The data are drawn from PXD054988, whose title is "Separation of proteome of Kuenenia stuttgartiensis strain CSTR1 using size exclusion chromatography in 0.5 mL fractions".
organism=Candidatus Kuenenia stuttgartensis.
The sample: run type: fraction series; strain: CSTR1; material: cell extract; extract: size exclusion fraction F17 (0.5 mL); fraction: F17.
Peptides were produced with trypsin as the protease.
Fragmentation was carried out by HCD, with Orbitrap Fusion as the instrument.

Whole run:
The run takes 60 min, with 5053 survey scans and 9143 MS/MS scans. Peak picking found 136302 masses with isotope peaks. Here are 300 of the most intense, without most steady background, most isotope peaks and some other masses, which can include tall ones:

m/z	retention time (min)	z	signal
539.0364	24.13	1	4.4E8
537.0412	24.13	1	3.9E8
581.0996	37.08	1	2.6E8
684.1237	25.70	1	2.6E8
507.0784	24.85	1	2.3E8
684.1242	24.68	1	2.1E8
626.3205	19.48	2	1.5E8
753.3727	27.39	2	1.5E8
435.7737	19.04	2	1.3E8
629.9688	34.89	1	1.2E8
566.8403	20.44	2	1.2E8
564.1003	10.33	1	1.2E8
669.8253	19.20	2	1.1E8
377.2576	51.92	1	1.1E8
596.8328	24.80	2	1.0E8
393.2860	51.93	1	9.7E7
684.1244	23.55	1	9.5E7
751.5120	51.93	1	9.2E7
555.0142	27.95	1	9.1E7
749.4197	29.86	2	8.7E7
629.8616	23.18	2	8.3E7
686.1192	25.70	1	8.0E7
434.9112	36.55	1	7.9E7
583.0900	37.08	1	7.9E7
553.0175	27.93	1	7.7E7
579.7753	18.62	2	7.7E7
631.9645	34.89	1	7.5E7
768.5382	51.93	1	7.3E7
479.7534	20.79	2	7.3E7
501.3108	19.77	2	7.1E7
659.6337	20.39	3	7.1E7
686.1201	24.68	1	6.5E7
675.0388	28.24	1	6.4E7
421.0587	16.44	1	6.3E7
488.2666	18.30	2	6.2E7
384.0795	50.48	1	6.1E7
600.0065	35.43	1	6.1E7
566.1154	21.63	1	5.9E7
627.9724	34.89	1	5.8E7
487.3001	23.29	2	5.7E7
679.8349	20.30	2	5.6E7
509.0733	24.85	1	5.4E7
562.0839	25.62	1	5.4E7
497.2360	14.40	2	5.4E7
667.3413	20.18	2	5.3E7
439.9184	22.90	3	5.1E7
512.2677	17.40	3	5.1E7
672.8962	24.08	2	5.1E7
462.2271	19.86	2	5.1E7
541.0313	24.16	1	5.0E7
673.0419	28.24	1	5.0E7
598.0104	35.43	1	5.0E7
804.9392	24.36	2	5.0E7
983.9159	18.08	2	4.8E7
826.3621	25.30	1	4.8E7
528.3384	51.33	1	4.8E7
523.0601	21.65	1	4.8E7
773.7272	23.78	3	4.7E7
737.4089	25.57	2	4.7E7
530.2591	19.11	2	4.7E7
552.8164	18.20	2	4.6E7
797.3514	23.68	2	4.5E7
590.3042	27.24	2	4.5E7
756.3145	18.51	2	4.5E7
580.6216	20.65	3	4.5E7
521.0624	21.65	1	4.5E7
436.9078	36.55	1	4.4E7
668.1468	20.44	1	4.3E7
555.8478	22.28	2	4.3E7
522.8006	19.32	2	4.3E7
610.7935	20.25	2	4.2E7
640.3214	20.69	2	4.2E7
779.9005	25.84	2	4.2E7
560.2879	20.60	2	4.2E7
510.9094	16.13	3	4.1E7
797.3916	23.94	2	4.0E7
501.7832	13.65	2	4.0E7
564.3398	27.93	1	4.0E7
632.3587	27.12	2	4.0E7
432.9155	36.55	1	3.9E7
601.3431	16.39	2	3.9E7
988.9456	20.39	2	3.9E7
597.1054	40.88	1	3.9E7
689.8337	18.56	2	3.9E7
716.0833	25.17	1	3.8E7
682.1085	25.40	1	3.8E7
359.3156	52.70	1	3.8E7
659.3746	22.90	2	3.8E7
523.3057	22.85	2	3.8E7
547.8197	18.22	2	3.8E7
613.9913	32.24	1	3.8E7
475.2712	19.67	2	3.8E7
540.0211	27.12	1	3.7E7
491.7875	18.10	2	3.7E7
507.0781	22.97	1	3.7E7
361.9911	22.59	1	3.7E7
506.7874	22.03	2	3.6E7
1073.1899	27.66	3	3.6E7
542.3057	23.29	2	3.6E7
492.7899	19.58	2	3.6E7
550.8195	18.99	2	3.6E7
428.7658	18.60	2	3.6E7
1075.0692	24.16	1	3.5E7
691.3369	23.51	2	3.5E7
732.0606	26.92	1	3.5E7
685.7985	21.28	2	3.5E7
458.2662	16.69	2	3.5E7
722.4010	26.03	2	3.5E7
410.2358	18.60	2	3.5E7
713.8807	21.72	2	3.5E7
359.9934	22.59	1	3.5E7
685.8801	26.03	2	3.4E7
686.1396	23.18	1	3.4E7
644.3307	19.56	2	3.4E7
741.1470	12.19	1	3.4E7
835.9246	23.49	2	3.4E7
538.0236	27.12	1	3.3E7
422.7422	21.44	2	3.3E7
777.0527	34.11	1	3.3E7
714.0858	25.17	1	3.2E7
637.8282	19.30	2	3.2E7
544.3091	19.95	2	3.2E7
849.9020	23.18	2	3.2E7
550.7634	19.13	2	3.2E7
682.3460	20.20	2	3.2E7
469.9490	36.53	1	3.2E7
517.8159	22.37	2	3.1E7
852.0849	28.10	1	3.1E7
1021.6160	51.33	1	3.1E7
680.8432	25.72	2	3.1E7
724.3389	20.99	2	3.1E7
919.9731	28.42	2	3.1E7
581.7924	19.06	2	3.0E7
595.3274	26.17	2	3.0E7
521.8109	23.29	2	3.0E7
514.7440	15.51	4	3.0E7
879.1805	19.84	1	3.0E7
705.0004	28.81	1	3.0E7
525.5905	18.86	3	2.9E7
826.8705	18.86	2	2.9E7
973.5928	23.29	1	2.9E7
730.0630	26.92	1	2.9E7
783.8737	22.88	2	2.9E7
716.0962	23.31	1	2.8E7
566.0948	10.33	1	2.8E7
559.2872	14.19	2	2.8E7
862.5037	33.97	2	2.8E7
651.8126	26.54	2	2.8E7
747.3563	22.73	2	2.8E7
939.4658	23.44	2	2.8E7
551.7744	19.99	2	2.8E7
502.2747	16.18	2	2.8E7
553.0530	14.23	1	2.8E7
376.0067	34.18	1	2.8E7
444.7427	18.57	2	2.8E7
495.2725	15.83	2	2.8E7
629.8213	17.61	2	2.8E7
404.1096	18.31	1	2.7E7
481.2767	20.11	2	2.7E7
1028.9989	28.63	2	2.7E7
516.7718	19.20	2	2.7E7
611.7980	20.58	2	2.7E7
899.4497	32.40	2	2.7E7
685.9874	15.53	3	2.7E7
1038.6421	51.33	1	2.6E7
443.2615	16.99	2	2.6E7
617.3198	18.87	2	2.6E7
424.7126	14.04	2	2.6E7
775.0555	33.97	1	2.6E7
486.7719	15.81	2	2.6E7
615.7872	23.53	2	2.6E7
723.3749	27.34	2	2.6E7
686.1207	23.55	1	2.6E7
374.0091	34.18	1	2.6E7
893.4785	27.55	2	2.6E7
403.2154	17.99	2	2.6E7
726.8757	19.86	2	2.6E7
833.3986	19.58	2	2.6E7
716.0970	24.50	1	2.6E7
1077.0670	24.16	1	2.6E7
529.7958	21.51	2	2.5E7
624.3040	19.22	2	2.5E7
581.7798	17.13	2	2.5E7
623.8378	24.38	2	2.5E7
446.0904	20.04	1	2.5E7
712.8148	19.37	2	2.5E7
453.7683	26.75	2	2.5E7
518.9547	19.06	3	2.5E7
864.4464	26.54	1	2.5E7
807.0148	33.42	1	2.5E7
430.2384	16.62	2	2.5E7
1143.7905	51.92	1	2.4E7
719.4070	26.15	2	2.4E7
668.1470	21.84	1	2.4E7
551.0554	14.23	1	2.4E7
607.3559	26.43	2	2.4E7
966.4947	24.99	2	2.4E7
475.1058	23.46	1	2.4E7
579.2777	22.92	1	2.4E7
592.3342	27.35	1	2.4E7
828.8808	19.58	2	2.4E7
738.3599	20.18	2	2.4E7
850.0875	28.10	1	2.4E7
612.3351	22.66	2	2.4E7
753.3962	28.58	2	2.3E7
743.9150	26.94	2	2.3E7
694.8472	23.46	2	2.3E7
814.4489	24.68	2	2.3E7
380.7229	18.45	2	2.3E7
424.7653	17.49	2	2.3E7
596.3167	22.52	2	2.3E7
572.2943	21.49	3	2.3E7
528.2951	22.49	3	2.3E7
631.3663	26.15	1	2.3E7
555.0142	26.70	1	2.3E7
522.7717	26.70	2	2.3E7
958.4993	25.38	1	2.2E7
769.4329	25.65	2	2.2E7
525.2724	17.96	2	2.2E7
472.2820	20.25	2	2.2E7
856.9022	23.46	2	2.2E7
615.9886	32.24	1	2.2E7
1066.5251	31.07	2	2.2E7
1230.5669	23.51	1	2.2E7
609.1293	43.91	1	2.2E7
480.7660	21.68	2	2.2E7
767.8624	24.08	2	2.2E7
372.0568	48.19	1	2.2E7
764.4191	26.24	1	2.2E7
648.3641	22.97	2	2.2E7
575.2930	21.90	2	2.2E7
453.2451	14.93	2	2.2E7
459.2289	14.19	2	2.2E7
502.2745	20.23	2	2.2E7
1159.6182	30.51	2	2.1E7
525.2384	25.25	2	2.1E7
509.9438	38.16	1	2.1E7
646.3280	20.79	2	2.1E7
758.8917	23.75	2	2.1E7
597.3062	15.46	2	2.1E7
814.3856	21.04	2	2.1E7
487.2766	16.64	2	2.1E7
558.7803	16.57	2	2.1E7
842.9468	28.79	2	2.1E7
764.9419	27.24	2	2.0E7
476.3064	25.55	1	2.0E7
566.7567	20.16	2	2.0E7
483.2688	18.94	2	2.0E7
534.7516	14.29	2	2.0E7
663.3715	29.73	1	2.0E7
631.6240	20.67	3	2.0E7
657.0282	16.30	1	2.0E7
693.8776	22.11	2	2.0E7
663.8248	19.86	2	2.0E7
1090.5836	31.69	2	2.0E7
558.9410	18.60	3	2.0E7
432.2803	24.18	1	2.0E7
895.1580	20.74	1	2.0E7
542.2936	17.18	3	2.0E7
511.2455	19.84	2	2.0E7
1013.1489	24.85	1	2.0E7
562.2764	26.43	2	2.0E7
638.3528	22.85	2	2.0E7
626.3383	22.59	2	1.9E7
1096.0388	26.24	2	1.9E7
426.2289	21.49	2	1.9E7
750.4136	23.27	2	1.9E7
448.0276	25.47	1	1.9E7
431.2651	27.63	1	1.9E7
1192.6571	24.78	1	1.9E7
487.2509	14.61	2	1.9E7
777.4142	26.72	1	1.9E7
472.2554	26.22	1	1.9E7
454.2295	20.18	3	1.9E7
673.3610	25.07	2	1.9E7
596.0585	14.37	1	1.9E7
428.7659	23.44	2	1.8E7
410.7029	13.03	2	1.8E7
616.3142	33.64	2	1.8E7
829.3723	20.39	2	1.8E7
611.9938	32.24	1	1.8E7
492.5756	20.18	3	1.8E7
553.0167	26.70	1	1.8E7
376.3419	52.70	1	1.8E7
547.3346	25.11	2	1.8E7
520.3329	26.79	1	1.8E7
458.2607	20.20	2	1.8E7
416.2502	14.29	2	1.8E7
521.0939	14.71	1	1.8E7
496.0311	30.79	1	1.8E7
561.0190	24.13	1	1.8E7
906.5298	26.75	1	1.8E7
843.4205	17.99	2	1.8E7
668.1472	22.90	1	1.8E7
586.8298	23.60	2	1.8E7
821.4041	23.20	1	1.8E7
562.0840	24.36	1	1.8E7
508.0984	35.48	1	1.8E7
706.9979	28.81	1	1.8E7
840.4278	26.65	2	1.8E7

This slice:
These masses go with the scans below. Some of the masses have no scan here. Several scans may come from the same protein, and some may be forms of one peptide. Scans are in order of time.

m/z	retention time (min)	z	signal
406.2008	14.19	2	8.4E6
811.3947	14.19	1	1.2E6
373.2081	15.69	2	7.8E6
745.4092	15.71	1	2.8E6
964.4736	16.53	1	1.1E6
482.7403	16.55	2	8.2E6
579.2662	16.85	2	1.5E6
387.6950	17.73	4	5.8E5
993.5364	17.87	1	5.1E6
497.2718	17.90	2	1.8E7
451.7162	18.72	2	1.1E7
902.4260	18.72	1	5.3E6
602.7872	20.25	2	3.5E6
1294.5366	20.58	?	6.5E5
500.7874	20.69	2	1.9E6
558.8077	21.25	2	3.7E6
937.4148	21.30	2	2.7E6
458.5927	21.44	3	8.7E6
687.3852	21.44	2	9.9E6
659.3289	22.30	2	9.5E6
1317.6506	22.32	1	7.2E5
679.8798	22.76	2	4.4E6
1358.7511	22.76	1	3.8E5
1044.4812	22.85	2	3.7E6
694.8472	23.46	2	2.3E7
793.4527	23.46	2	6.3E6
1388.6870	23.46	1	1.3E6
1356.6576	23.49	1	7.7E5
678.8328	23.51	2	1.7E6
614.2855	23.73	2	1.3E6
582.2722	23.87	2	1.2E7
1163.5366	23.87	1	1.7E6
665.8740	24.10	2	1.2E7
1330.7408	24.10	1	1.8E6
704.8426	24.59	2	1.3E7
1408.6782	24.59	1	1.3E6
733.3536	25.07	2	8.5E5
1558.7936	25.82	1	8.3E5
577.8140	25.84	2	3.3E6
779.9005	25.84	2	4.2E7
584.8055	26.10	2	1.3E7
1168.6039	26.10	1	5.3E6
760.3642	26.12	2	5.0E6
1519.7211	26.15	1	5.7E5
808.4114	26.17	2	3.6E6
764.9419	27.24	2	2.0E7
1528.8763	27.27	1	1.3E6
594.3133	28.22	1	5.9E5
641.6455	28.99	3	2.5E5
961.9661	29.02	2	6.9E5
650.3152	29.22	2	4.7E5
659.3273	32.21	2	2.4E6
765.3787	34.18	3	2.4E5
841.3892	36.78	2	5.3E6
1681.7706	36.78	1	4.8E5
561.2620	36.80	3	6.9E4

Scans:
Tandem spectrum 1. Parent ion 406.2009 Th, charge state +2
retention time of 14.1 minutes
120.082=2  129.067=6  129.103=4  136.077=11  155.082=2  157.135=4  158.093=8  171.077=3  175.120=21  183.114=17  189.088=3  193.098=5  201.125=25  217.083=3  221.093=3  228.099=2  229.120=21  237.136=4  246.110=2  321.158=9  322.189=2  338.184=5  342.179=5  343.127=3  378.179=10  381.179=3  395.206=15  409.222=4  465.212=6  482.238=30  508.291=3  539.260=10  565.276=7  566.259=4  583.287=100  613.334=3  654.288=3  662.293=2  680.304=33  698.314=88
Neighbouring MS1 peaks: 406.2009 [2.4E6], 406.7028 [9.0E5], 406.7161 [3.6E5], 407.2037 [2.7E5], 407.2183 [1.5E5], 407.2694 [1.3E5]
Peptide candidates:
1) IDTSGYR, firm
Annotated peaks: 136.077 immonium Y; 158.093 y1-NH3; 171.077 TS-H2O internal; 175.120 y1; 189.088 TS internal; 193.098 GY-CO internal; 201.125 a2; 217.083 DT internal; 221.093 GY internal; 228.099 TSG-H2O internal; 229.120 b2; 246.110 TSG internal; 321.158 y2-NH3; 338.184 y2; 378.179 y3-NH3; 395.206 y3; 465.212 y4-NH3; 482.238 y4; 565.276 y5-H2O; 566.259 y5-NH3; 583.287 y5; 680.304 y6-H2O; 698.314 y6

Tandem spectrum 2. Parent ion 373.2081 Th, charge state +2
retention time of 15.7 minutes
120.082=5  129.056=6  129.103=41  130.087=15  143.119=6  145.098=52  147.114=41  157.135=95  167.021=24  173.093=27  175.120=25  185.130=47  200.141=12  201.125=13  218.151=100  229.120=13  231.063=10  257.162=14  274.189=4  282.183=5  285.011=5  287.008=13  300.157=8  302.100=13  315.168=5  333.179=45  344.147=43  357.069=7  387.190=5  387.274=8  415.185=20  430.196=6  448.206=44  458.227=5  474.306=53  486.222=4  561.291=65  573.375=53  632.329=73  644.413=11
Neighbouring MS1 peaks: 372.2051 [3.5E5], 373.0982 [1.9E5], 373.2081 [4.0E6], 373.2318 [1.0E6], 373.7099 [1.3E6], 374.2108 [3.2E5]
Peptide candidates:
1) LALDDAK, firm
Annotated peaks: 129.103 y1-H2O; 130.087 y1-NH3; 147.114 y1; 157.135 a2; 185.130 b2; 200.141 y2-H2O; 201.125 y2-NH3; 218.151 y2; 229.120 LD internal; 231.063 DD internal; 300.157 ALD internal; 302.100 DDA internal; 315.168 y3-H2O; 333.179 y3; 344.147 LDD internal; 415.185 ALDD internal; 430.196 y4-H2O; 448.206 y4; 561.291 y5; 632.329 y6

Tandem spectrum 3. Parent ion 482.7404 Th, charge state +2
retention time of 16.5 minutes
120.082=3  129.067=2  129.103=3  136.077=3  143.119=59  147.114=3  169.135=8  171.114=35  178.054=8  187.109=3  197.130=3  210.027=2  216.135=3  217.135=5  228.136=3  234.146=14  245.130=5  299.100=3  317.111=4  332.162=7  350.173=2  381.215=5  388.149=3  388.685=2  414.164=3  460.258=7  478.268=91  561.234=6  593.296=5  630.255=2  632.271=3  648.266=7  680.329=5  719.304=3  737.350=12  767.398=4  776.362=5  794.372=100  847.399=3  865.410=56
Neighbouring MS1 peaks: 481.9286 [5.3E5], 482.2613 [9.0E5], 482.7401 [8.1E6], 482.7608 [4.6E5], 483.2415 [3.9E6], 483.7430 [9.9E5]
Peptide candidates:
1) VAGGSDPFSK, firm
Annotated peaks: 120.082 immonium F; 129.067 AG internal; 129.103 y1-H2O; 143.119 a2; 147.114 y1; 171.114 b2; 216.135 y2-H2O; 217.135 PF-CO internal; 228.136 b3; 234.146 y2; 245.130 PF internal; 317.111 GGSD internal; 332.162 PFS internal; 381.215 y3; 388.685 y8-H2O++; 460.258 y4-H2O; 478.268 y4; 593.296 y5; 680.329 y6; 737.350 y7; 776.362 y8-H2O; 794.372 y8; 847.399 y9-H2O; 865.410 y9

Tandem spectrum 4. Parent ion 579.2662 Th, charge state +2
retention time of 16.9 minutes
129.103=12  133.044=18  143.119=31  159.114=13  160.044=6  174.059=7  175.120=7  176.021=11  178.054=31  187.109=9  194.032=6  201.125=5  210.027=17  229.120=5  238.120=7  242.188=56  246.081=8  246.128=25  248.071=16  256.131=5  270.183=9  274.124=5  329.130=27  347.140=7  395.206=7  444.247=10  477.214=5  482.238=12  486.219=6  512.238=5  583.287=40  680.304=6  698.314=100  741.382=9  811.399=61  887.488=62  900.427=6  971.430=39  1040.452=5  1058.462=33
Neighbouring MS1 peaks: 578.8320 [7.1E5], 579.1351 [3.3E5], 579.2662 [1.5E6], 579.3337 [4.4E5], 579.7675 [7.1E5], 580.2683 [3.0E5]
Compared with scan 1, the neutral mass is about 346.13 Da heavier. Shared peaks include that scan's y1, y3, y4, y5 and y6.
Peptide candidates:
1) VSC(cam)IDTSGYR, firm
Annotated peaks: 133.044 immonium C(cam); 159.114 a2; 175.120 y1; 187.109 b2; 201.125 ID-CO internal; 229.120 ID internal; 246.128 C(cam)I-CO internal; 248.071 SC(cam) internal; 274.124 C(cam)I internal; 329.130 b3-H2O; 347.140 b3; 395.206 y3; 477.214 y8-H2O++; 482.238 y4; 486.219 y8++; 583.287 y5; 680.304 y6-H2O; 698.314 y6; 811.399 y7; 971.430 y8; 1040.452 y9-H2O; 1058.462 y9

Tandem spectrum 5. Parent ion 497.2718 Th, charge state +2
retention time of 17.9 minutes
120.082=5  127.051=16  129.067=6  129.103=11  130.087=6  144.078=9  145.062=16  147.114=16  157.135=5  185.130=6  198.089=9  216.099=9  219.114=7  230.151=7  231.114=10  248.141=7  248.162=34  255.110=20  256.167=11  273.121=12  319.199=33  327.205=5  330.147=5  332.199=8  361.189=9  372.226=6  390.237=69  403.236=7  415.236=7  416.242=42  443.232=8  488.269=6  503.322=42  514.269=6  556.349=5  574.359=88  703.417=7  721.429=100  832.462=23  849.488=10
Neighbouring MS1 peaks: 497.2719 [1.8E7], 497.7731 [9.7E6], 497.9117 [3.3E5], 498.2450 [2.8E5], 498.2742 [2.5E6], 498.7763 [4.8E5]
Peptide candidates:
1) GSQFAIAATK, firm
Annotated peaks: 120.082 immonium F; 127.051 b2-H2O; 129.103 y1-H2O; 130.087 y1-NH3; 145.062 b2; 147.114 y1; 157.135 AI-CO internal; 185.130 AI internal; 198.089 SQ-H2O internal; 216.099 SQ internal; 219.114 FA internal; 230.151 y2-H2O; 248.162 y2; 255.110 b3-H2O; 256.167 AIA internal; 273.121 b3; 319.199 y3; 327.205 AIAA internal; 332.199 FAI internal; 372.226 y4-H2O; 390.237 y4; 403.236 FAIA internal; 416.242 y8-H2O++; 488.269 prec-H2O++; 503.322 y5; 556.349 y6-H2O; 574.359 y6; 703.417 y7-H2O; 721.429 y7; 832.462 y8-NH3; 849.488 y8

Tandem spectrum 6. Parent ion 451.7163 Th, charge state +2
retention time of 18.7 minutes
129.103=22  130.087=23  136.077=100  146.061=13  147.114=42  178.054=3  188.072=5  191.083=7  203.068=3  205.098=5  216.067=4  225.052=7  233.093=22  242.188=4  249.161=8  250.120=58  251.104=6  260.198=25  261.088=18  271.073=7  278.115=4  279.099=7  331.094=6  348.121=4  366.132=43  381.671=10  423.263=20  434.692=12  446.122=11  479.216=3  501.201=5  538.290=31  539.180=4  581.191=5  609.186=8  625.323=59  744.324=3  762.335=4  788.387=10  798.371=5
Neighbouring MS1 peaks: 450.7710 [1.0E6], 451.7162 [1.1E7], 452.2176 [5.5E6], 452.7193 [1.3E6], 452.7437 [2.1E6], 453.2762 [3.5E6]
Peptide candidates:
1) NYSDYIK, firm
Annotated peaks: 129.103 y1-H2O; 130.087 y1-NH3; 136.077 immonium Y; 147.114 y1; 203.068 SD internal; 233.093 YS-H2O internal; 242.188 y2-H2O; 250.120 a2; 251.104 YS internal; 260.198 y2; 261.088 b2-NH3; 278.115 b2; 279.099 DY internal; 348.121 b3-NH3; 366.132 YSD internal; 423.263 y3; 479.216 SDYI internal; 538.290 y4; 625.323 y5; 788.387 y6

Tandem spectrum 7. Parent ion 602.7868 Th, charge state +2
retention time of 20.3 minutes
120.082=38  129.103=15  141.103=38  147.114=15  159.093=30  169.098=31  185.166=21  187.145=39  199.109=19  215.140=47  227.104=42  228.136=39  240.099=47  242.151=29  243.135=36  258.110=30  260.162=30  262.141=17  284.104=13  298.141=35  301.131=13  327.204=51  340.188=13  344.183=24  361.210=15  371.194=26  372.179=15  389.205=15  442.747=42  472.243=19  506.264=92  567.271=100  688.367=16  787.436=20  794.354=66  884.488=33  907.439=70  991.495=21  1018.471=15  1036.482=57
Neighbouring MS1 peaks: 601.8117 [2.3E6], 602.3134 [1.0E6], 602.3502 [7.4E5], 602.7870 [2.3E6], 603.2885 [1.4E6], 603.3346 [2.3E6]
Peptide candidates:
1) APEIC(cam)QPFDK, firm
Annotated peaks: 120.082 immonium F; 129.103 y1-H2O; 141.103 a2; 147.114 y1; 169.098 b2; 199.109 PE-CO internal; 215.140 EI-CO internal; 227.104 PE internal; 243.135 EI internal; 262.141 y2; 298.141 b3; 340.188 PEI internal; 506.264 y4; 567.271 y9++; 794.354 y6; 907.439 y7; 1018.471 y8-H2O; 1036.482 y8

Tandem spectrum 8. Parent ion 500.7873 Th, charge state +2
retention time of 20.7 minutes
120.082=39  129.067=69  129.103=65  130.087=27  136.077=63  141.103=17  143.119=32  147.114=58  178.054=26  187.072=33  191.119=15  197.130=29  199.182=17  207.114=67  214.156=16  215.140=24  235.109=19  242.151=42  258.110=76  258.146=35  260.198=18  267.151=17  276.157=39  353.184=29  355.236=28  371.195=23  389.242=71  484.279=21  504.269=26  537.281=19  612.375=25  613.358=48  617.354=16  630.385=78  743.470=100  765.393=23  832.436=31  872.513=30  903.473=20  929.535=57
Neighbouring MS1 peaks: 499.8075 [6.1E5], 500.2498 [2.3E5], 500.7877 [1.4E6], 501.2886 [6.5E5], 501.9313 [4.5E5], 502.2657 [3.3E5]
Peptide candidates:
1) AGEIQILEK, firm
Annotated peaks: 129.067 b2; 129.103 y1-H2O; 130.087 y1-NH3; 147.114 y1; 187.072 GE internal; 214.156 IQ-CO internal; 242.151 IQ internal; 258.110 b3; 258.146 y2-H2O; 276.157 y2; 353.184 b4-H2O; 355.236 IQI internal; 371.195 b4; 389.242 y3; 484.279 EIQI internal; 612.375 y5-H2O; 613.358 y5-NH3; 630.385 y5; 743.470 y6; 872.513 y7; 929.535 y8

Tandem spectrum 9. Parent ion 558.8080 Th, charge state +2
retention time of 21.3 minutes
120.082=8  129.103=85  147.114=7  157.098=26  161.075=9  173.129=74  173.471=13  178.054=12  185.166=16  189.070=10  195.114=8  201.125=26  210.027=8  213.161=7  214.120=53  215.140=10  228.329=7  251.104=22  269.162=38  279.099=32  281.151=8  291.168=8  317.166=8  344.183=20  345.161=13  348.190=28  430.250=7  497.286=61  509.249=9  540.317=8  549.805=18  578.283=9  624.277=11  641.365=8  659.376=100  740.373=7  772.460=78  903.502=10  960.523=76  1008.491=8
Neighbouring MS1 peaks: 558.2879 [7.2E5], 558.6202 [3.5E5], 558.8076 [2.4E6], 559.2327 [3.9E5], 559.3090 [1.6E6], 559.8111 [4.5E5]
Peptide candidates:
1) GVGMITPIGSGK, firm
Annotated peaks: 129.103 a2; 147.114 y1; 157.098 b2; 161.075 GM-CO internal; 189.070 GM internal; 214.120 b3; 215.140 IT internal; 291.168 y3; 317.166 a4; 345.161 b4; 348.190 y4; 540.317 y6-H2O; 549.805 prec-H2O++; 641.365 y7-H2O; 659.376 y7; 772.460 y8; 903.502 y9; 960.523 y10

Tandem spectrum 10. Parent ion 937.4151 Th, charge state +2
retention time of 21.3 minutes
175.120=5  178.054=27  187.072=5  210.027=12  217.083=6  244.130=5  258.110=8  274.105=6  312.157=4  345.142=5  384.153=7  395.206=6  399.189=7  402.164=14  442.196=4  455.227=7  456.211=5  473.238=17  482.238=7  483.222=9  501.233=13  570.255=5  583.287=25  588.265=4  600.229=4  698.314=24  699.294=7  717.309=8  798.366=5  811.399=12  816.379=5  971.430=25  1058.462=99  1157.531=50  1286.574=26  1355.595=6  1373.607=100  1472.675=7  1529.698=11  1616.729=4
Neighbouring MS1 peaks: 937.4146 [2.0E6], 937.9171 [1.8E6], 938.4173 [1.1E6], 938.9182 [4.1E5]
Against scan 4, the neutral mass is about 716.30 Da heavier. Recurring here: scan 4's y1, y3, y4, y5, y6, y7, y8 and y9.
Peptide candidates:
1) AGESGVSEVSC(cam)IDTSGYR, firm
Annotated peaks: 175.120 y1; 187.072 GE internal; 217.083 ES internal; 244.130 SGV internal; 258.110 b3; 274.105 GES internal; 345.142 b4; 384.153 b5-H2O; 395.206 y3; 402.164 b5; 473.238 a6; 482.238 y4; 483.222 b6-H2O; 501.233 b6; 570.255 b7-H2O; 583.287 y5; 588.265 b7; 698.314 y6; 699.294 b8-H2O; 717.309 b8; 798.366 b9-H2O; 811.399 y7; 816.379 b9; 971.430 y8; 1058.462 y9; 1157.531 y10; 1286.574 y11; 1355.595 y12-H2O; 1373.607 y12; 1472.675 y13; 1529.698 y14; 1616.729 y15

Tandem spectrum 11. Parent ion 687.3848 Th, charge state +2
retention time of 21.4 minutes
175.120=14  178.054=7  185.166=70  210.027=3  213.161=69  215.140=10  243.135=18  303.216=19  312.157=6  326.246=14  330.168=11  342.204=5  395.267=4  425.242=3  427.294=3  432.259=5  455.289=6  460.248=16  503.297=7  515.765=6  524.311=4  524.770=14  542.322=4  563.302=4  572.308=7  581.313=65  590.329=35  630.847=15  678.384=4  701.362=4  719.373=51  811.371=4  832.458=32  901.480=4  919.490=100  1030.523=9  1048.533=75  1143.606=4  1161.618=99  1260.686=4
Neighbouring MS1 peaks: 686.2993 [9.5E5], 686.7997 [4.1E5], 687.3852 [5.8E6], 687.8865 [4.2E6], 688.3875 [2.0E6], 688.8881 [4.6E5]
Peptide candidates:
1) LVLESLESAEKR, firm
Annotated peaks: 175.120 y1; 185.166 a2; 213.161 b2; 215.140 LE-CO internal; 243.135 LE internal; 303.216 y2; 312.157 LES-H2O internal; 326.246 b3; 330.168 LES internal; 342.204 VLE internal; 427.294 a4; 432.259 y3; 455.289 b4; 460.248 y8++; 503.297 y4; 515.765 y9-H2O++; 524.311 b5-H2O; 524.770 y9++; 542.322 b5; 581.313 y10++; 590.329 y5; 630.847 y11++; 678.384 prec-H2O++; 701.362 y6-H2O; 719.373 y6; 832.458 y7; 901.480 y8-H2O; 919.490 y8; 1030.523 y9-H2O; 1048.533 y9; 1143.606 y10-H2O; 1161.618 y10; 1260.686 y11

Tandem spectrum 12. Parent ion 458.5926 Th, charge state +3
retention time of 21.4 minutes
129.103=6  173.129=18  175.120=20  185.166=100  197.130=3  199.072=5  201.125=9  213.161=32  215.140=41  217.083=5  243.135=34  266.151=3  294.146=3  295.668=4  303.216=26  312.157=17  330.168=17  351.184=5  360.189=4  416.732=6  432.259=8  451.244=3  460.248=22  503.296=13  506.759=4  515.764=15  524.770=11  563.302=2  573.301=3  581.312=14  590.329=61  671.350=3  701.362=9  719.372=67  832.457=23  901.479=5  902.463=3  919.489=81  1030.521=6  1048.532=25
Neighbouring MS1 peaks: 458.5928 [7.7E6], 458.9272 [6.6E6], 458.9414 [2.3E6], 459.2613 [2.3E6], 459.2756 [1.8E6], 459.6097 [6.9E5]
Same neutral mass as scan 11, at another charge and at about the same time. Recurring here: that scan's y5, y6, y7, y8, y8++, y9, y9++ and y10++.
Peptide candidates:
1) LVLESLESAEKR, firm
Annotated peaks: 173.129 SL-CO internal; 175.120 y1; 185.166 a2; 199.072 ES-H2O internal; 201.125 SL internal; 213.161 b2; 215.140 LE-CO internal; 217.083 ES internal; 243.135 LE internal; 295.668 y5++; 303.216 y2; 312.157 LES-H2O internal; 330.168 LES internal; 351.184 y6-H2O++; 360.189 y6++; 416.732 y7++; 432.259 y3; 451.244 y8-H2O++; 460.248 y8++; 503.296 y4; 515.764 y9-H2O++; 524.770 y9++; 573.301 y5-NH3; 581.312 y10++; 590.329 y5; 701.362 y6-H2O; 719.372 y6; 832.457 y7; 901.479 y8-H2O; 902.463 y8-NH3; 919.489 y8; 1030.521 y9-H2O; 1048.532 y9

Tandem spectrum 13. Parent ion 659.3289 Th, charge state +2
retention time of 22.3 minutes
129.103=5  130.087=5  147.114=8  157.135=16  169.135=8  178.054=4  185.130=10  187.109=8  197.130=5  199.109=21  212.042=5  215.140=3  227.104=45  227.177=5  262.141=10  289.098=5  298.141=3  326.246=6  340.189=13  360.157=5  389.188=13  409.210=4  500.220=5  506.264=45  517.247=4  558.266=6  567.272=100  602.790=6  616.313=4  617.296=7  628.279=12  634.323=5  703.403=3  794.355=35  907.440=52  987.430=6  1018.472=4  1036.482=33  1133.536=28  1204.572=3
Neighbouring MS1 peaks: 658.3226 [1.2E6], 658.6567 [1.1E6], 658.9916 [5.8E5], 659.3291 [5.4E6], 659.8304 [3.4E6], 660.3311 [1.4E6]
Relative to scan 7, the neutral mass is about 113.08 Da heavier. The peaks in common include that scan's y1, y2, y4, y6, y7, y8 and y9++.
Peptide candidates:
1) IAPEIC(cam)QPFDK, firm
Annotated peaks: 129.103 y1-H2O; 130.087 y1-NH3; 147.114 y1; 157.135 a2; 185.130 b2; 199.109 PE-CO internal; 227.104 PE internal; 262.141 y2; 289.098 C(cam)Q internal; 298.141 APE internal; 340.189 PEI internal; 360.157 PFD internal; 409.210 y3; 500.220 PEIC(cam) internal; 506.264 y4; 558.266 y9-H2O++; 567.272 y9++; 602.790 y10++; 616.313 y5-H2O; 617.296 y5-NH3; 628.279 PEIC(cam)Q internal; 634.323 y5; 794.355 y6; 907.440 y7; 1018.472 y8-H2O; 1036.482 y8; 1133.536 y9; 1204.572 y10

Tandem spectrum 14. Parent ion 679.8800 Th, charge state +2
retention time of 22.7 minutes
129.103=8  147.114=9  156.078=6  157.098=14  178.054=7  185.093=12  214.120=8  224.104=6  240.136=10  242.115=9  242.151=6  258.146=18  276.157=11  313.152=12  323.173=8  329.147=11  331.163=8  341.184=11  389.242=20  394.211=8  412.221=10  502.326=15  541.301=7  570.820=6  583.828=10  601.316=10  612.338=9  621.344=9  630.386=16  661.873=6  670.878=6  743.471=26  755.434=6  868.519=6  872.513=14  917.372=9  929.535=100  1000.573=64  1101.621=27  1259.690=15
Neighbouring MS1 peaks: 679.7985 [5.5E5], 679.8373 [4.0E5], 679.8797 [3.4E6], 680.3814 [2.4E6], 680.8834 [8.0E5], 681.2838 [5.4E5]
Relative to scan 8, the neutral mass is about 358.19 Da heavier. Recurring here: scan 8's y1, y2, y3, y5, y6, y7 and y8.
Peptide candidates:
1) VGTTAGEIQILEK, firm
Annotated peaks: 129.103 a2; 147.114 y1; 157.098 b2; 240.136 b3-H2O; 242.151 IQ internal; 258.146 b3; 276.157 y2; 331.163 GTTA internal; 341.184 b4-H2O; 389.242 y3; 412.221 b5-H2O; 502.326 y4; 621.344 y12-H2O++; 630.386 y5; 670.878 prec-H2O++; 743.471 y6; 872.513 y7; 929.535 y8; 1000.573 y9; 1101.621 y10; 1259.690 y12

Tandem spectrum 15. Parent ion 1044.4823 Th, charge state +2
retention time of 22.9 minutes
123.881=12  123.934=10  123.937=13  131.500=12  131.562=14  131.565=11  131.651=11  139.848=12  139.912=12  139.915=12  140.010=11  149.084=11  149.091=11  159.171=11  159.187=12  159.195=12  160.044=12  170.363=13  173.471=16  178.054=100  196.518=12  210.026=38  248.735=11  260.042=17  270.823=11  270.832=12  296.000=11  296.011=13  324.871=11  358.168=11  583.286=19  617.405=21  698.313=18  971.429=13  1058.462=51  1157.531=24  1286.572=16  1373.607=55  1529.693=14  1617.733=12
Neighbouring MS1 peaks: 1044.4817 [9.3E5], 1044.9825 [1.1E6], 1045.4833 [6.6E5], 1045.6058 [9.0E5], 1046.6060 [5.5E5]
Against scan 10, this peptide measures about 214.13 Da heavier. Shared peaks include scan 10's y5, y6, y8, y9, y10, y11, y12 and y14.
Peptide candidates:
1) LTAGESGVSEVSC(cam)IDTSGYR, good
Annotated peaks: 583.286 y5; 698.313 y6; 971.429 y8; 1058.462 y9; 1157.531 y10; 1286.572 y11; 1373.607 y12; 1529.693 y14

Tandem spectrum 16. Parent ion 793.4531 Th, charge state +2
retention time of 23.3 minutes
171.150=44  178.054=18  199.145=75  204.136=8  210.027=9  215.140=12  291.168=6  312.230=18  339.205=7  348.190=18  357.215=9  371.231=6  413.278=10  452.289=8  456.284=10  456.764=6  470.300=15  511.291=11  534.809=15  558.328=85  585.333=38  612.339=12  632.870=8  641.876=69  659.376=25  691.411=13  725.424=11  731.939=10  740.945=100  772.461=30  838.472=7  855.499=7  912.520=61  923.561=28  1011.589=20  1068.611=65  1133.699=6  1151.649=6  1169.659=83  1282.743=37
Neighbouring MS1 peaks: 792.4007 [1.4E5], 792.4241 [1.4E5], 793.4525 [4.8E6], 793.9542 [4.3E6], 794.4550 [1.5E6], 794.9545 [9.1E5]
Peptide candidates: no reliable match

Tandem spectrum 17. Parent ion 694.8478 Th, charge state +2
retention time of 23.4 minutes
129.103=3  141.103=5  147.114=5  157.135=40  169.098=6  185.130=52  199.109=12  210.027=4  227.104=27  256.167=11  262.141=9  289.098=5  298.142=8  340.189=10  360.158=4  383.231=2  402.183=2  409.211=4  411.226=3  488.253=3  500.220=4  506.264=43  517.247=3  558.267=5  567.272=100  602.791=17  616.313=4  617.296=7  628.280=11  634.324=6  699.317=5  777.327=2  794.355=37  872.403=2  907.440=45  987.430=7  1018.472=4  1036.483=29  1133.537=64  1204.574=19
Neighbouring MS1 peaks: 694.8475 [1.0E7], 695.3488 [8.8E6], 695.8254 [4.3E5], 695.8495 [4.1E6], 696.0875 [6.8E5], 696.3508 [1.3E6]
Relative to scan 13, the neutral mass is about 71.04 Da heavier. Recurring here: scan 13's y5, y6, y7, y8, y9, y9++, y10 and y10++. Shifted by that mass: scan 13's b2 to 256.167 (b3 here).
Peptide candidates:
1) AIAPEIC(cam)QPFDK, firm
Annotated peaks: 129.103 y1-H2O; 141.103 AP-CO internal; 147.114 y1; 157.135 a2; 169.098 AP internal; 185.130 b2; 199.109 PE-CO internal; 227.104 PE internal; 256.167 b3; 262.141 y2; 289.098 C(cam)Q internal; 298.142 APE internal; 340.189 PEI internal; 360.158 PFD internal; 402.183 IC(cam)Q internal; 409.211 y3; 411.226 IAPE internal; 488.253 y4-H2O; 500.220 PEIC(cam) internal; 506.264 y4; 558.267 y9-H2O++; 567.272 y9++; 602.791 y10++; 616.313 y5-H2O; 617.296 y5-NH3; 628.280 PEIC(cam)Q internal; 634.324 y5; 777.327 y6-NH3; 794.355 y6; 907.440 y7; 1018.472 y8-H2O; 1036.483 y8; 1133.537 y9; 1204.574 y10

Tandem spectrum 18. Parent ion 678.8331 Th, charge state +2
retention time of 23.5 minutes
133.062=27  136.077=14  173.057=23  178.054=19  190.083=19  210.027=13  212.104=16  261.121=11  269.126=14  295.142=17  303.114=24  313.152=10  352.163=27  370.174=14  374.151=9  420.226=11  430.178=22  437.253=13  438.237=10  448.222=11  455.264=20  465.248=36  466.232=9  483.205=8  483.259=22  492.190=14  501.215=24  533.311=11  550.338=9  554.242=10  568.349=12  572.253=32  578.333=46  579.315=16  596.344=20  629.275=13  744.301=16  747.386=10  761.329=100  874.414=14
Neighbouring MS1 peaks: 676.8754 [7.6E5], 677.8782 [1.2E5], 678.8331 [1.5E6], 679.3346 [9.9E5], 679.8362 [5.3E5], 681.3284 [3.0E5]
Peptide candidates:
1) GPNTIIPTAC(cam)AAGN, firm
Annotated peaks: 133.062 y1; 173.057 y2-NH3; 190.083 y2; 212.104 PN internal; 261.121 y3; 269.126 b3; 295.142 PNT-H2O internal; 303.114 AC(cam)A internal; 313.152 PNT internal; 352.163 b4-H2O; 370.174 b4; 374.151 AC(cam)AA internal; 430.178 PTAC(cam) internal; 455.264 a5; 465.248 b5-H2O; 466.232 b5-NH3; 483.259 b5; 492.190 y5; 501.215 PTAC(cam)A internal; 568.349 a6; 572.253 PTAC(cam)AA internal; 578.333 b6-H2O; 579.315 b6-NH3; 596.344 b6; 744.301 y8-NH3; 761.329 y8; 874.414 y9

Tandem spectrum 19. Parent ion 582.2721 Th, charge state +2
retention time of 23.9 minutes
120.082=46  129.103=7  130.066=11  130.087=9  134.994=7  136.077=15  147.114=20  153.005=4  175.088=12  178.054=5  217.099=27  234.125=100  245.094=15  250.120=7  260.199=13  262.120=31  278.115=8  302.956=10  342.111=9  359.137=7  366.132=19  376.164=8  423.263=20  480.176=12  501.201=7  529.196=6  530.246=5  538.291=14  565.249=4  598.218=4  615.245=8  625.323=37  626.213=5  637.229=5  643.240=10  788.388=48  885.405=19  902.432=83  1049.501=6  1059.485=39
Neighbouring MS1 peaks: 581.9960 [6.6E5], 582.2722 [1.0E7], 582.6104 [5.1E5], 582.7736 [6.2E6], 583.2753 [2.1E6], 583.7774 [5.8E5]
Compared with scan 6, this peptide measures about 261.11 Da heavier. The peaks in common include scan 6's y1, y2, y3, y4, y5 and y6.
Peptide candidates:
1) NFNYSDYIK, firm
Annotated peaks: 120.082 immonium F; 129.103 y1-H2O; 130.087 y1-NH3; 136.077 immonium Y; 147.114 y1; 234.125 a2; 245.094 b2-NH3; 250.120 NY-CO internal; 260.199 y2; 262.120 b2; 278.115 NY internal; 359.137 b3-NH3; 366.132 YSD internal; 376.164 b3; 423.263 y3; 480.176 NYSD internal; 529.196 YSDY internal; 538.291 y4; 625.323 y5; 788.388 y6; 885.405 y7-NH3; 902.432 y7; 1049.501 y8

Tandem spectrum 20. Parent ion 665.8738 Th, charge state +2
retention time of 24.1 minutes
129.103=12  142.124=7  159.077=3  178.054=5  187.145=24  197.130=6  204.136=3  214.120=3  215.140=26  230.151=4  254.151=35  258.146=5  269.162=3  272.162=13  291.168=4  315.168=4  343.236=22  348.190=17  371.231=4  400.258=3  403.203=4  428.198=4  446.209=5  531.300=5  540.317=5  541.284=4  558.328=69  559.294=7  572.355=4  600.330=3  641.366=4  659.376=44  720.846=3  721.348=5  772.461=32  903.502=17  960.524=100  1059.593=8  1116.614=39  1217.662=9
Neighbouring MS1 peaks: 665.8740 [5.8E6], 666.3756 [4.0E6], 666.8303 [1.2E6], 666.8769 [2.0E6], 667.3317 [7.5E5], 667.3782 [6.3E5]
Against scan 9, this peptide measures about 214.13 Da heavier. Shared peaks include scan 9's y3, y4, y7, y8, y9 and y10. Shifted by that mass: that scan's b2 to 371.231 (b4 here), b4 to 559.294 (b6 here).
Peptide candidates:
1) ITGVGMITPIGSGK, firm
Annotated peaks: 129.103 y1-H2O; 159.077 TG internal; 187.145 a2; 197.130 b2-H2O; 204.136 y2; 214.120 GVG internal; 215.140 b2; 254.151 b3-H2O; 258.146 TGV internal; 272.162 b3; 291.168 y3; 315.168 TGVG internal; 343.236 a4; 348.190 y4; 371.231 b4; 403.203 GMIT internal; 531.300 a6; 540.317 y6-H2O; 541.284 b6-H2O; 558.328 y6; 559.294 b6; 600.330 y13-H2O++; 641.366 y7-H2O; 659.376 y7; 772.461 y8; 903.502 y9; 960.524 y10; 1059.593 y11; 1116.614 y12; 1217.662 y13

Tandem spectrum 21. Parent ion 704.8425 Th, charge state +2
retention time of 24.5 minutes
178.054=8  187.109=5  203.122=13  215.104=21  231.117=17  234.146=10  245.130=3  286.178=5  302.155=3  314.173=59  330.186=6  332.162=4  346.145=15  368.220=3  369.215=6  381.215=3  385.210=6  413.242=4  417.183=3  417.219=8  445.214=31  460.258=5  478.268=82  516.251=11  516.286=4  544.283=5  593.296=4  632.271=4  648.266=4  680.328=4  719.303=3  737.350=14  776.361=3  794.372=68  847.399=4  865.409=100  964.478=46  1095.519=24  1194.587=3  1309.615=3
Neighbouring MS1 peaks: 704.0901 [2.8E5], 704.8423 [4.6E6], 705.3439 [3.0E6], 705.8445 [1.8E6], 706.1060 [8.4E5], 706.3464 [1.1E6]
Relative to scan 3, this peptide measures about 444.20 Da heavier. Recurring here: scan 3's y2, y3, y4, y5, y6, y7, y8 and y9.
Peptide candidates:
1) VDVMVAGGSDPFSK, firm
Annotated peaks: 187.109 a2; 203.122 VM-CO internal; 215.104 b2; 231.117 VM internal; 234.146 y2; 245.130 PF internal; 286.178 a3; 302.155 MVA internal; 314.173 b3; 330.186 VMV internal; 332.162 PFS internal; 346.145 DVM internal; 381.215 y3; 417.219 a4; 445.214 b4; 460.258 y4-H2O; 478.268 y4; 516.286 a5; 544.283 b5; 593.296 y5; 680.328 y6; 737.350 y7; 776.361 y8-H2O; 794.372 y8; 847.399 y9-H2O; 865.409 y9; 964.478 y10; 1095.519 y11; 1194.587 y12; 1309.615 y13

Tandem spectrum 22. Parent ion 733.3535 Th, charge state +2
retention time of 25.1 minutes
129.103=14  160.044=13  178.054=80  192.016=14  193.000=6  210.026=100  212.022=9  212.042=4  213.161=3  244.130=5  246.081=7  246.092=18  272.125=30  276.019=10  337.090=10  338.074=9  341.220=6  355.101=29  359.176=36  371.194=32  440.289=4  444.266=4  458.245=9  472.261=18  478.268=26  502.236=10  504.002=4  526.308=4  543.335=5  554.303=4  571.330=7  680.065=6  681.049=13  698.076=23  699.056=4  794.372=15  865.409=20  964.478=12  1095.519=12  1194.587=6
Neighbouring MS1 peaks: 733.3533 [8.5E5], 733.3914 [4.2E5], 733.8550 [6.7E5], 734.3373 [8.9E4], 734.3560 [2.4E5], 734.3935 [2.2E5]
Peptide candidates:
1) (cam)-VDVMVAGGSDPFSK, speculative
Annotated peaks: 129.103 a1; 244.130 a2; 272.125 b2; 359.176 MVAG internal; 371.194 b3; 478.268 y4; 502.236 b4; 794.372 y8; 865.409 y9; 964.478 y10; 1095.519 y11; 1194.587 y12

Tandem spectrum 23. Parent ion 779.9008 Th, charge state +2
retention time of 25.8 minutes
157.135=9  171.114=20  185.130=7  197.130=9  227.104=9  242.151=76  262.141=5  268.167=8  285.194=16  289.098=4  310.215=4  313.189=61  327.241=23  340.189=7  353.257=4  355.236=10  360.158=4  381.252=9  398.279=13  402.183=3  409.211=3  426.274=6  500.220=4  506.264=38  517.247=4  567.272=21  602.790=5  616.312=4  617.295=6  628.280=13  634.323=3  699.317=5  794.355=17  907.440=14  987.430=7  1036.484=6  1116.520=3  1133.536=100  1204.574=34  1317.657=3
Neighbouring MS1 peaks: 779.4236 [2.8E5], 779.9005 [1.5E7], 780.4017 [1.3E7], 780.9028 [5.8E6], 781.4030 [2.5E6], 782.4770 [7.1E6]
Compared with scan 17, the neutral mass is about 170.11 Da heavier. Recurring here: that scan's y5, y6, y7, y8, y9, y9++, y10 and y10++. Shifted by that mass: that scan's b2 to 355.236 (b4 here), b3 to 426.274 (b5 here).
Peptide candidates:
1) LGAIAPEIC(cam)QPFDK, firm
Annotated peaks: 157.135 AI-CO internal; 171.114 b2; 185.130 AI internal; 227.104 PE internal; 242.151 b3; 262.141 y2; 289.098 C(cam)Q internal; 313.189 GAIA internal; 327.241 a4; 340.189 PEI internal; 355.236 b4; 360.158 PFD internal; 398.279 a5; 402.183 IC(cam)Q internal; 409.211 y3; 426.274 b5; 500.220 PEIC(cam) internal; 506.264 y4; 567.272 y9++; 602.790 y10++; 616.312 y5-H2O; 617.295 y5-NH3; 628.280 PEIC(cam)Q internal; 634.323 y5; 794.355 y6; 907.440 y7; 1036.484 y8; 1116.520 y9-NH3; 1133.536 y9; 1204.574 y10; 1317.657 y11

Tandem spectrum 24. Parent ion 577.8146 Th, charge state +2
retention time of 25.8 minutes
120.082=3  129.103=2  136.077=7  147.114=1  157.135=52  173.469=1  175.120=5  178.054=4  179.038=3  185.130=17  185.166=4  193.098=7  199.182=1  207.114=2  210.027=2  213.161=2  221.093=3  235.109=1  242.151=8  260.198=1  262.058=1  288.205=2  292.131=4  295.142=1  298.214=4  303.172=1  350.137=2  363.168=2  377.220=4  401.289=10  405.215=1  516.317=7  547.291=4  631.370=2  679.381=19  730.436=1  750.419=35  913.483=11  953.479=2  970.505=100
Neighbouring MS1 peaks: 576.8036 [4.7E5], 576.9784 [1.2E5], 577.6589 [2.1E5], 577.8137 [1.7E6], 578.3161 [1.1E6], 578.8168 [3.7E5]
Peptide candidates:
1) AIGYAYDLIR, firm
Annotated peaks: 136.077 immonium Y; 157.135 a2; 175.120 y1; 185.130 b2; 193.098 GY-CO internal; 207.114 YA-CO internal; 221.093 GY internal; 235.109 YA internal; 242.151 b3; 288.205 y2; 292.131 GYA internal; 350.137 AYD internal; 377.220 a4; 401.289 y3; 405.215 b4; 516.317 y4; 679.381 y5; 750.419 y6; 913.483 y7; 953.479 y8-NH3; 970.505 y8

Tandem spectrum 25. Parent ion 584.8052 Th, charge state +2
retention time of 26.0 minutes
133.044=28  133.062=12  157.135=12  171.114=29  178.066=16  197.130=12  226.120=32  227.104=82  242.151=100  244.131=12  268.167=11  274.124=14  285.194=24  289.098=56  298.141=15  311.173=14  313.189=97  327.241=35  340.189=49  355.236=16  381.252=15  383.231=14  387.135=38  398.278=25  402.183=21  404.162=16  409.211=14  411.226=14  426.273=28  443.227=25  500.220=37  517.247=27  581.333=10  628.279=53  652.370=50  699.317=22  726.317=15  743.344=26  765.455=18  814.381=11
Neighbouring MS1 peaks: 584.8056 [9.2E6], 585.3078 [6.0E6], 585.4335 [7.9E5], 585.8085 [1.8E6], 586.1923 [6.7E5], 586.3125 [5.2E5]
Against scan 23, this peptide measures about 390.19 Da lighter. The peaks in common include that scan's b2, b3, b4 and b5. Moved by the same mass: scan 23's y5 to 244.131 (y2 here), y6 to 404.162 (y3 here), y7 to 517.247 (y4 here), y9 to 743.344 (y6 here), y10 to 814.381 (y7 here).
Peptide candidates:
1) LGAIAPEIC(cam)QP, firm
Annotated peaks: 133.044 immonium C(cam); 171.114 b2; 226.120 y2-H2O; 227.104 y2-NH3; 242.151 b3; 244.131 y2; 274.124 IC(cam) internal; 289.098 C(cam)Q internal; 298.141 APE internal; 313.189 GAIA internal; 327.241 a4; 340.189 PEI internal; 355.236 b4; 387.135 y3-NH3; 398.278 a5; 402.183 IC(cam)Q internal; 404.162 y3; 411.226 IAPE internal; 426.273 b5; 500.220 y4-NH3; 517.247 y4; 628.279 y5-H2O; 652.370 b7; 726.317 y6-NH3; 743.344 y6; 765.455 b8; 814.381 y7

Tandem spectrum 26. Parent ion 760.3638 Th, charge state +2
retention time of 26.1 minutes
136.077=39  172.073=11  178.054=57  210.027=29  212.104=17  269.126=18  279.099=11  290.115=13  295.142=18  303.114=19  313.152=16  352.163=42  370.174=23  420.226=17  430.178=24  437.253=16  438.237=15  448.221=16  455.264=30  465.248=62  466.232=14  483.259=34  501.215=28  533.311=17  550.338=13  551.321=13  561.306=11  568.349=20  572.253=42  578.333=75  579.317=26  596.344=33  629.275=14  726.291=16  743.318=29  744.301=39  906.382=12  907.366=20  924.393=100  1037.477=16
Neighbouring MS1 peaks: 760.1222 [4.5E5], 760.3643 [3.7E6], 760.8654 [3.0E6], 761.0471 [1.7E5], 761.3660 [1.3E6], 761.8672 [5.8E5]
Relative to scan 18, this peptide measures about 163.06 Da heavier. Shared peaks include that scan's b3, b4, b5 and b6. Shifted by that mass: that scan's y8 to 924.393 (y9 here), y9 to 1037.477 (y10 here).
Peptide candidates:
1) GPNTIIPTAC(cam)AAGNY, good
Annotated peaks: 136.077 immonium Y; 172.073 GN internal; 212.104 PN internal; 269.126 b3; 279.099 y2-NH3; 295.142 PNT-H2O internal; 303.114 AC(cam)A internal; 313.152 PNT internal; 352.163 b4-H2O; 370.174 b4; 430.178 PTAC(cam) internal; 455.264 a5; 465.248 b5-H2O; 466.232 b5-NH3; 483.259 b5; 501.215 PTAC(cam)A internal; 568.349 a6; 572.253 PTAC(cam)AA internal; 578.333 b6-H2O; 579.317 b6-NH3; 596.344 b6; 726.291 y7; 906.382 y9-H2O; 907.366 y9-NH3; 924.393 y9; 1037.477 y10

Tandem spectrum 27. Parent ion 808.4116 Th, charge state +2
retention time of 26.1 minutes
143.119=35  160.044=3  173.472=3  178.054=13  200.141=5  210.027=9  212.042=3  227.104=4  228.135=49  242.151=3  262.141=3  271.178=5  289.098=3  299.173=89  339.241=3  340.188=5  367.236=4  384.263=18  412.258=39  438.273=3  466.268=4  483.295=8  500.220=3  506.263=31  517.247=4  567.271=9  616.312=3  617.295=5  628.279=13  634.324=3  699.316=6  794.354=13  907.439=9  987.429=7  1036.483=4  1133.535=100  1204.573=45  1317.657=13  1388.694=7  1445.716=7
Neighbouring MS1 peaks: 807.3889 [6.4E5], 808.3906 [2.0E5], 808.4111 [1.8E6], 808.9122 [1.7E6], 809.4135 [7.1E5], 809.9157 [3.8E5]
Relative to scan 23, this peptide measures about 57.02 Da heavier. The peaks in common include that scan's y5, y6, y7, y8, y9, y9++, y10 and y11. Shifted by that mass: scan 23's b2 to 228.135, b3 to 299.173, b4 to 412.258, b5 to 483.295.
Peptide candidates:
1) (cam)-LGAIAPEIC(cam)QPFDK, good
Annotated peaks: 143.119 a1; 200.141 a2; 227.104 PE internal; 228.135 b2; 242.151 GAI internal; 262.141 y2; 271.178 a3; 289.098 C(cam)Q internal; 299.173 b3; 340.188 PEI internal; 384.263 a4; 412.258 b4; 483.295 b5; 500.220 PEIC(cam) internal; 506.263 y4; 567.271 y9++; 616.312 y5-H2O; 617.295 y5-NH3; 628.279 PEIC(cam)Q internal; 634.324 y5; 794.354 y6; 907.439 y7; 1036.483 y8; 1133.535 y9; 1204.573 y10; 1317.657 y11; 1388.694 y12; 1445.716 y13

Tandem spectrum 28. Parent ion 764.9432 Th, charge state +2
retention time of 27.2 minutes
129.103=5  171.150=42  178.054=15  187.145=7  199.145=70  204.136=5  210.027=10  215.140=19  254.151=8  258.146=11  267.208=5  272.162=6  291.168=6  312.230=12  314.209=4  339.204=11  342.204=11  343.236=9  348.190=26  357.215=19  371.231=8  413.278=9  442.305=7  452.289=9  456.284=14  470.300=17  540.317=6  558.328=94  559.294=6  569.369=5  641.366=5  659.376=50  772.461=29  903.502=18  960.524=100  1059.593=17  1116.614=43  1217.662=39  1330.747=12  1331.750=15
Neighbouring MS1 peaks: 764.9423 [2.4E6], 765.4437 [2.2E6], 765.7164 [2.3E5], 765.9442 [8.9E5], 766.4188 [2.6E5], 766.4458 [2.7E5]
Against scan 20, the neutral mass is about 198.14 Da heavier. Shared peaks include scan 20's y6, y7, y8, y9, y10, y11, y12 and y13. Moved by the same mass: that scan's b2 to 413.278 (b4 here), b3 to 470.300 (b5 here), b4 to 569.369 (b6 here).
Peptide candidates:
1) VVITGVGMITPIGSGK, firm
Annotated peaks: 129.103 y1-H2O; 171.150 a2; 187.145 IT-CO internal; 199.145 b2; 204.136 y2; 215.140 IT internal; 254.151 ITG-H2O internal; 258.146 TGV internal; 272.162 ITG internal; 291.168 y3; 312.230 b3; 314.209 VIT internal; 348.190 y4; 371.231 VITG internal; 413.278 b4; 442.305 a5; 452.289 b5-H2O; 470.300 b5; 540.317 y6-H2O; 558.328 y6; 569.369 b6; 641.366 y7-H2O; 659.376 y7; 772.461 y8; 903.502 y9; 960.524 y10; 1059.593 y11; 1116.614 y12; 1217.662 y13; 1330.747 y14; 1331.750 y14 isotope

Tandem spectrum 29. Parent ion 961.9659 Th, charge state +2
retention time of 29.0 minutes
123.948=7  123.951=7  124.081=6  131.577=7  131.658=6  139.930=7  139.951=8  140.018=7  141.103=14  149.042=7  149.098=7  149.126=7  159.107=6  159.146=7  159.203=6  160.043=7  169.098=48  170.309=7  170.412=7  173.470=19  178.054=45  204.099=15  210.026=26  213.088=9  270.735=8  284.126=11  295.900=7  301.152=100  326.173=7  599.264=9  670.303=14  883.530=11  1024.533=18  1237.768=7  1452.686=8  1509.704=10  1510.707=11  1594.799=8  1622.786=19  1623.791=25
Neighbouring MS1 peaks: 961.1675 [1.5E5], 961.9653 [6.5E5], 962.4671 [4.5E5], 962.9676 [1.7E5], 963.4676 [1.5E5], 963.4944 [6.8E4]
Peptide candidates:
1) VAPDLFLMHPC(cam)NNIPAN, good
Annotated peaks: 204.099 y2; 284.126 y3-NH3; 301.152 y3; 326.173 PDL internal; 599.264 PC(cam)NNI internal; 1024.533 b9; 1509.704 b13; 1510.707 b13 isotope; 1594.799 a14; 1622.786 b14; 1623.791 b14 isotope

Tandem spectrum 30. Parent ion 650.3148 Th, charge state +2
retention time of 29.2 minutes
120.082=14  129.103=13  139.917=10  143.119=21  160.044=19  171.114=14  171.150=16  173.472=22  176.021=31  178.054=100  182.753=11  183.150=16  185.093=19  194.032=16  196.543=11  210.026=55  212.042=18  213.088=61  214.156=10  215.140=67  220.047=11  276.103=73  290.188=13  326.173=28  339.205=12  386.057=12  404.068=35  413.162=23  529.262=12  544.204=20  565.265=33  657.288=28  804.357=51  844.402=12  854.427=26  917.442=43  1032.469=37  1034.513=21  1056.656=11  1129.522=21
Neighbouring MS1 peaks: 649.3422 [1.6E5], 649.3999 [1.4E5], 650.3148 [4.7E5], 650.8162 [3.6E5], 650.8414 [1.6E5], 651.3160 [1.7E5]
Peptide candidates:
1) VAPDLFLMHPC(cam), firm
Annotated peaks: 120.082 immonium F; 143.119 a2; 171.114 b2; 276.103 y2; 326.173 PDL internal; 413.162 y3; 529.262 FLMH internal; 544.204 y4; 565.265 y9++; 657.288 y5; 804.357 y6; 917.442 y7; 1032.469 y8; 1129.522 y9

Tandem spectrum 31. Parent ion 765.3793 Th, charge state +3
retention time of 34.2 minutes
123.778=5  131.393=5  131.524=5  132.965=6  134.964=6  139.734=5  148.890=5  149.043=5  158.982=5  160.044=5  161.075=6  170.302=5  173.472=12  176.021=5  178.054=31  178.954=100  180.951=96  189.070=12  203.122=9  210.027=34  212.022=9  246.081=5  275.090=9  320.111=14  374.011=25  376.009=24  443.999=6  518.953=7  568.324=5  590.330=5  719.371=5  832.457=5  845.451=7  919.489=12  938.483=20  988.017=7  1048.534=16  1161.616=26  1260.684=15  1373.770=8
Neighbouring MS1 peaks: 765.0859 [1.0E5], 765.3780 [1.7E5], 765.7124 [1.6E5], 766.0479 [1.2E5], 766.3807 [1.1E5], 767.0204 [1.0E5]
Relative to scan 12, this peptide measures about 920.36 Da heavier. Recurring here: that scan's y5, y6, y7, y8 and y9.
Peptide candidates:
1) GMMVGEGAGMLVLESLESAEKR, firm
Annotated peaks: 161.075 a2; 189.070 b2; 320.111 b3; 590.330 y5; 719.371 y6; 832.457 y7; 845.451 y16++; 919.489 y8; 938.483 y18++; 988.017 y19++; 1048.534 y9; 1161.616 y10; 1260.684 y11; 1373.770 y12

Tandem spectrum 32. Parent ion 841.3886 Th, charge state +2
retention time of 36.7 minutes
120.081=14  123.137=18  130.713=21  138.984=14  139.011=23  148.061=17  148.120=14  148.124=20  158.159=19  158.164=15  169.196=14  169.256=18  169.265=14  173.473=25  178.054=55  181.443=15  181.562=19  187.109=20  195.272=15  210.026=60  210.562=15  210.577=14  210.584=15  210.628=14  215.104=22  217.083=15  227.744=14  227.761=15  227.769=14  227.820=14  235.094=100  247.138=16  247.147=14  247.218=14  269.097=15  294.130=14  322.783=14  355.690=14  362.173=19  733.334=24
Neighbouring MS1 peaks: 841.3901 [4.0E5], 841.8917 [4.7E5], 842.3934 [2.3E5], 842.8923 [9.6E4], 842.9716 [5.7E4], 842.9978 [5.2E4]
Peptide candidates:
1) DVFWNALTAGESGVSE, good
Annotated peaks: 120.081 immonium F; 148.061 y1; 187.109 a2; 215.104 b2; 217.083 y2-H2O; 235.094 y2; 362.173 b3; 733.334 b6

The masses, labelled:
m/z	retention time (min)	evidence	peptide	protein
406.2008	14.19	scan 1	IDTSGYR	fabF
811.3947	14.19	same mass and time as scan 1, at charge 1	IDTSGYR	fabF
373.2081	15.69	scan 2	LALDDAK	fabF
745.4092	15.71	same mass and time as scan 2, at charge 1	LALDDAK	fabF
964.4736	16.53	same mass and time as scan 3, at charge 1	VAGGSDPFSK	fabF
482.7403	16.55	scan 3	VAGGSDPFSK	fabF
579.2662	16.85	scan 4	VSC(cam)IDTSGYR	fabF
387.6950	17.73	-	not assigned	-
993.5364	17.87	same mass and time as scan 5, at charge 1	GSQFAIAATK	fabF
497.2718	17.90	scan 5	GSQFAIAATK	fabF
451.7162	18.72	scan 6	NYSDYIK	fabF
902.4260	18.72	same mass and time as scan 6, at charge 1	NYSDYIK	fabF
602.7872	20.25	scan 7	APEIC(cam)QPFDK	fabF
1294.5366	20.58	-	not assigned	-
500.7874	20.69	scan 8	AGEIQILEK	fabF
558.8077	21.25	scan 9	GVGMITPIGSGK	fabF
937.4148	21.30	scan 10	AGESGVSEVSC(cam)IDTSGYR	fabF
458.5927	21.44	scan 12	LVLESLESAEKR	fabF
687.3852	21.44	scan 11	LVLESLESAEKR	fabF
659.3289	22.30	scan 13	IAPEIC(cam)QPFDK	fabF
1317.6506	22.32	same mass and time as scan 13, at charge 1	IAPEIC(cam)QPFDK	fabF
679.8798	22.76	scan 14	VGTTAGEIQILEK	fabF
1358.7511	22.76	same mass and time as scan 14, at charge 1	VGTTAGEIQILEK	fabF
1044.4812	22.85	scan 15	LTAGESGVSEVSC(cam)IDTSGYR	fabF
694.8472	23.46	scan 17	AIAPEIC(cam)QPFDK	fabF
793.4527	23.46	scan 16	not assigned	-
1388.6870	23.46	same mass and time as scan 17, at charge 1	AIAPEIC(cam)QPFDK	fabF
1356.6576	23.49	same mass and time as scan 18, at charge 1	GPNTIIPTAC(cam)AAGN	fabF
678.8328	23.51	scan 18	GPNTIIPTAC(cam)AAGN	fabF
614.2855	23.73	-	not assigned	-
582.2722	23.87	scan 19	NFNYSDYIK	fabF
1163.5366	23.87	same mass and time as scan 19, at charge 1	NFNYSDYIK	fabF
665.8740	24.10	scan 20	ITGVGMITPIGSGK	fabF
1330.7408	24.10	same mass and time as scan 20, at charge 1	ITGVGMITPIGSGK	fabF
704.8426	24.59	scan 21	VDVMVAGGSDPFSK	fabF
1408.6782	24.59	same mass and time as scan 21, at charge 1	VDVMVAGGSDPFSK	fabF
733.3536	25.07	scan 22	(cam)-VDVMVAGGSDPFSK (only a guess)	fabF, if the peptide is right
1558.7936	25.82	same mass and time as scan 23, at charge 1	LGAIAPEIC(cam)QPFDK	fabF
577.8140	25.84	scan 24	AIGYAYDLIR	fabF
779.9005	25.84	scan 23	LGAIAPEIC(cam)QPFDK	fabF
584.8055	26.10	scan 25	LGAIAPEIC(cam)QP	fabF
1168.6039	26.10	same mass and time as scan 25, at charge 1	LGAIAPEIC(cam)QP	fabF
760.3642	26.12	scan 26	GPNTIIPTAC(cam)AAGNY	fabF
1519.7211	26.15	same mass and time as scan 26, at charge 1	GPNTIIPTAC(cam)AAGNY	fabF
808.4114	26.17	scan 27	(cam)-LGAIAPEIC(cam)QPFDK	fabF
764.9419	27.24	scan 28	VVITGVGMITPIGSGK	fabF
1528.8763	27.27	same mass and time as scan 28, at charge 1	VVITGVGMITPIGSGK	fabF
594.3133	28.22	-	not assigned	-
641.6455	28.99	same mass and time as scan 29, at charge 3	VAPDLFLMHPC(cam)NNIPAN	fabF
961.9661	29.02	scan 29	VAPDLFLMHPC(cam)NNIPAN	fabF
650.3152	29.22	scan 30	VAPDLFLMHPC(cam)	fabF
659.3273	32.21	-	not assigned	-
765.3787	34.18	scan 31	GMMVGEGAGMLVLESLESAEKR	fabF
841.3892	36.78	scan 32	DVFWNALTAGESGVSE	fabF
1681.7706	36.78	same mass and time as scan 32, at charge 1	DVFWNALTAGESGVSE	fabF
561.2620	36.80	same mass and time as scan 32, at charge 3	DVFWNALTAGESGVSE	fabF

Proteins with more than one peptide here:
- Scans 1, 2, 3, 4, 5, 6, 7, 8, 9, 10, 11, 12, 13, 14, 15, 17, 18, 19, 20, 21, 23, 24, 25, 26, 27, 28, 29, 30, 31 and 32: 28 peptides of 3-oxoacyl-[acyl-carrier-protein] synthase 2 (fabF, Q1Q2X4, Kuenenia stuttgartiensis). These scans cover residues 5-46, 55-63, 73-89, 104-116, 129-145, 154-178, 182-195, 204-217 and 221-242 of its 406 residues. Scan 22 may belong here too.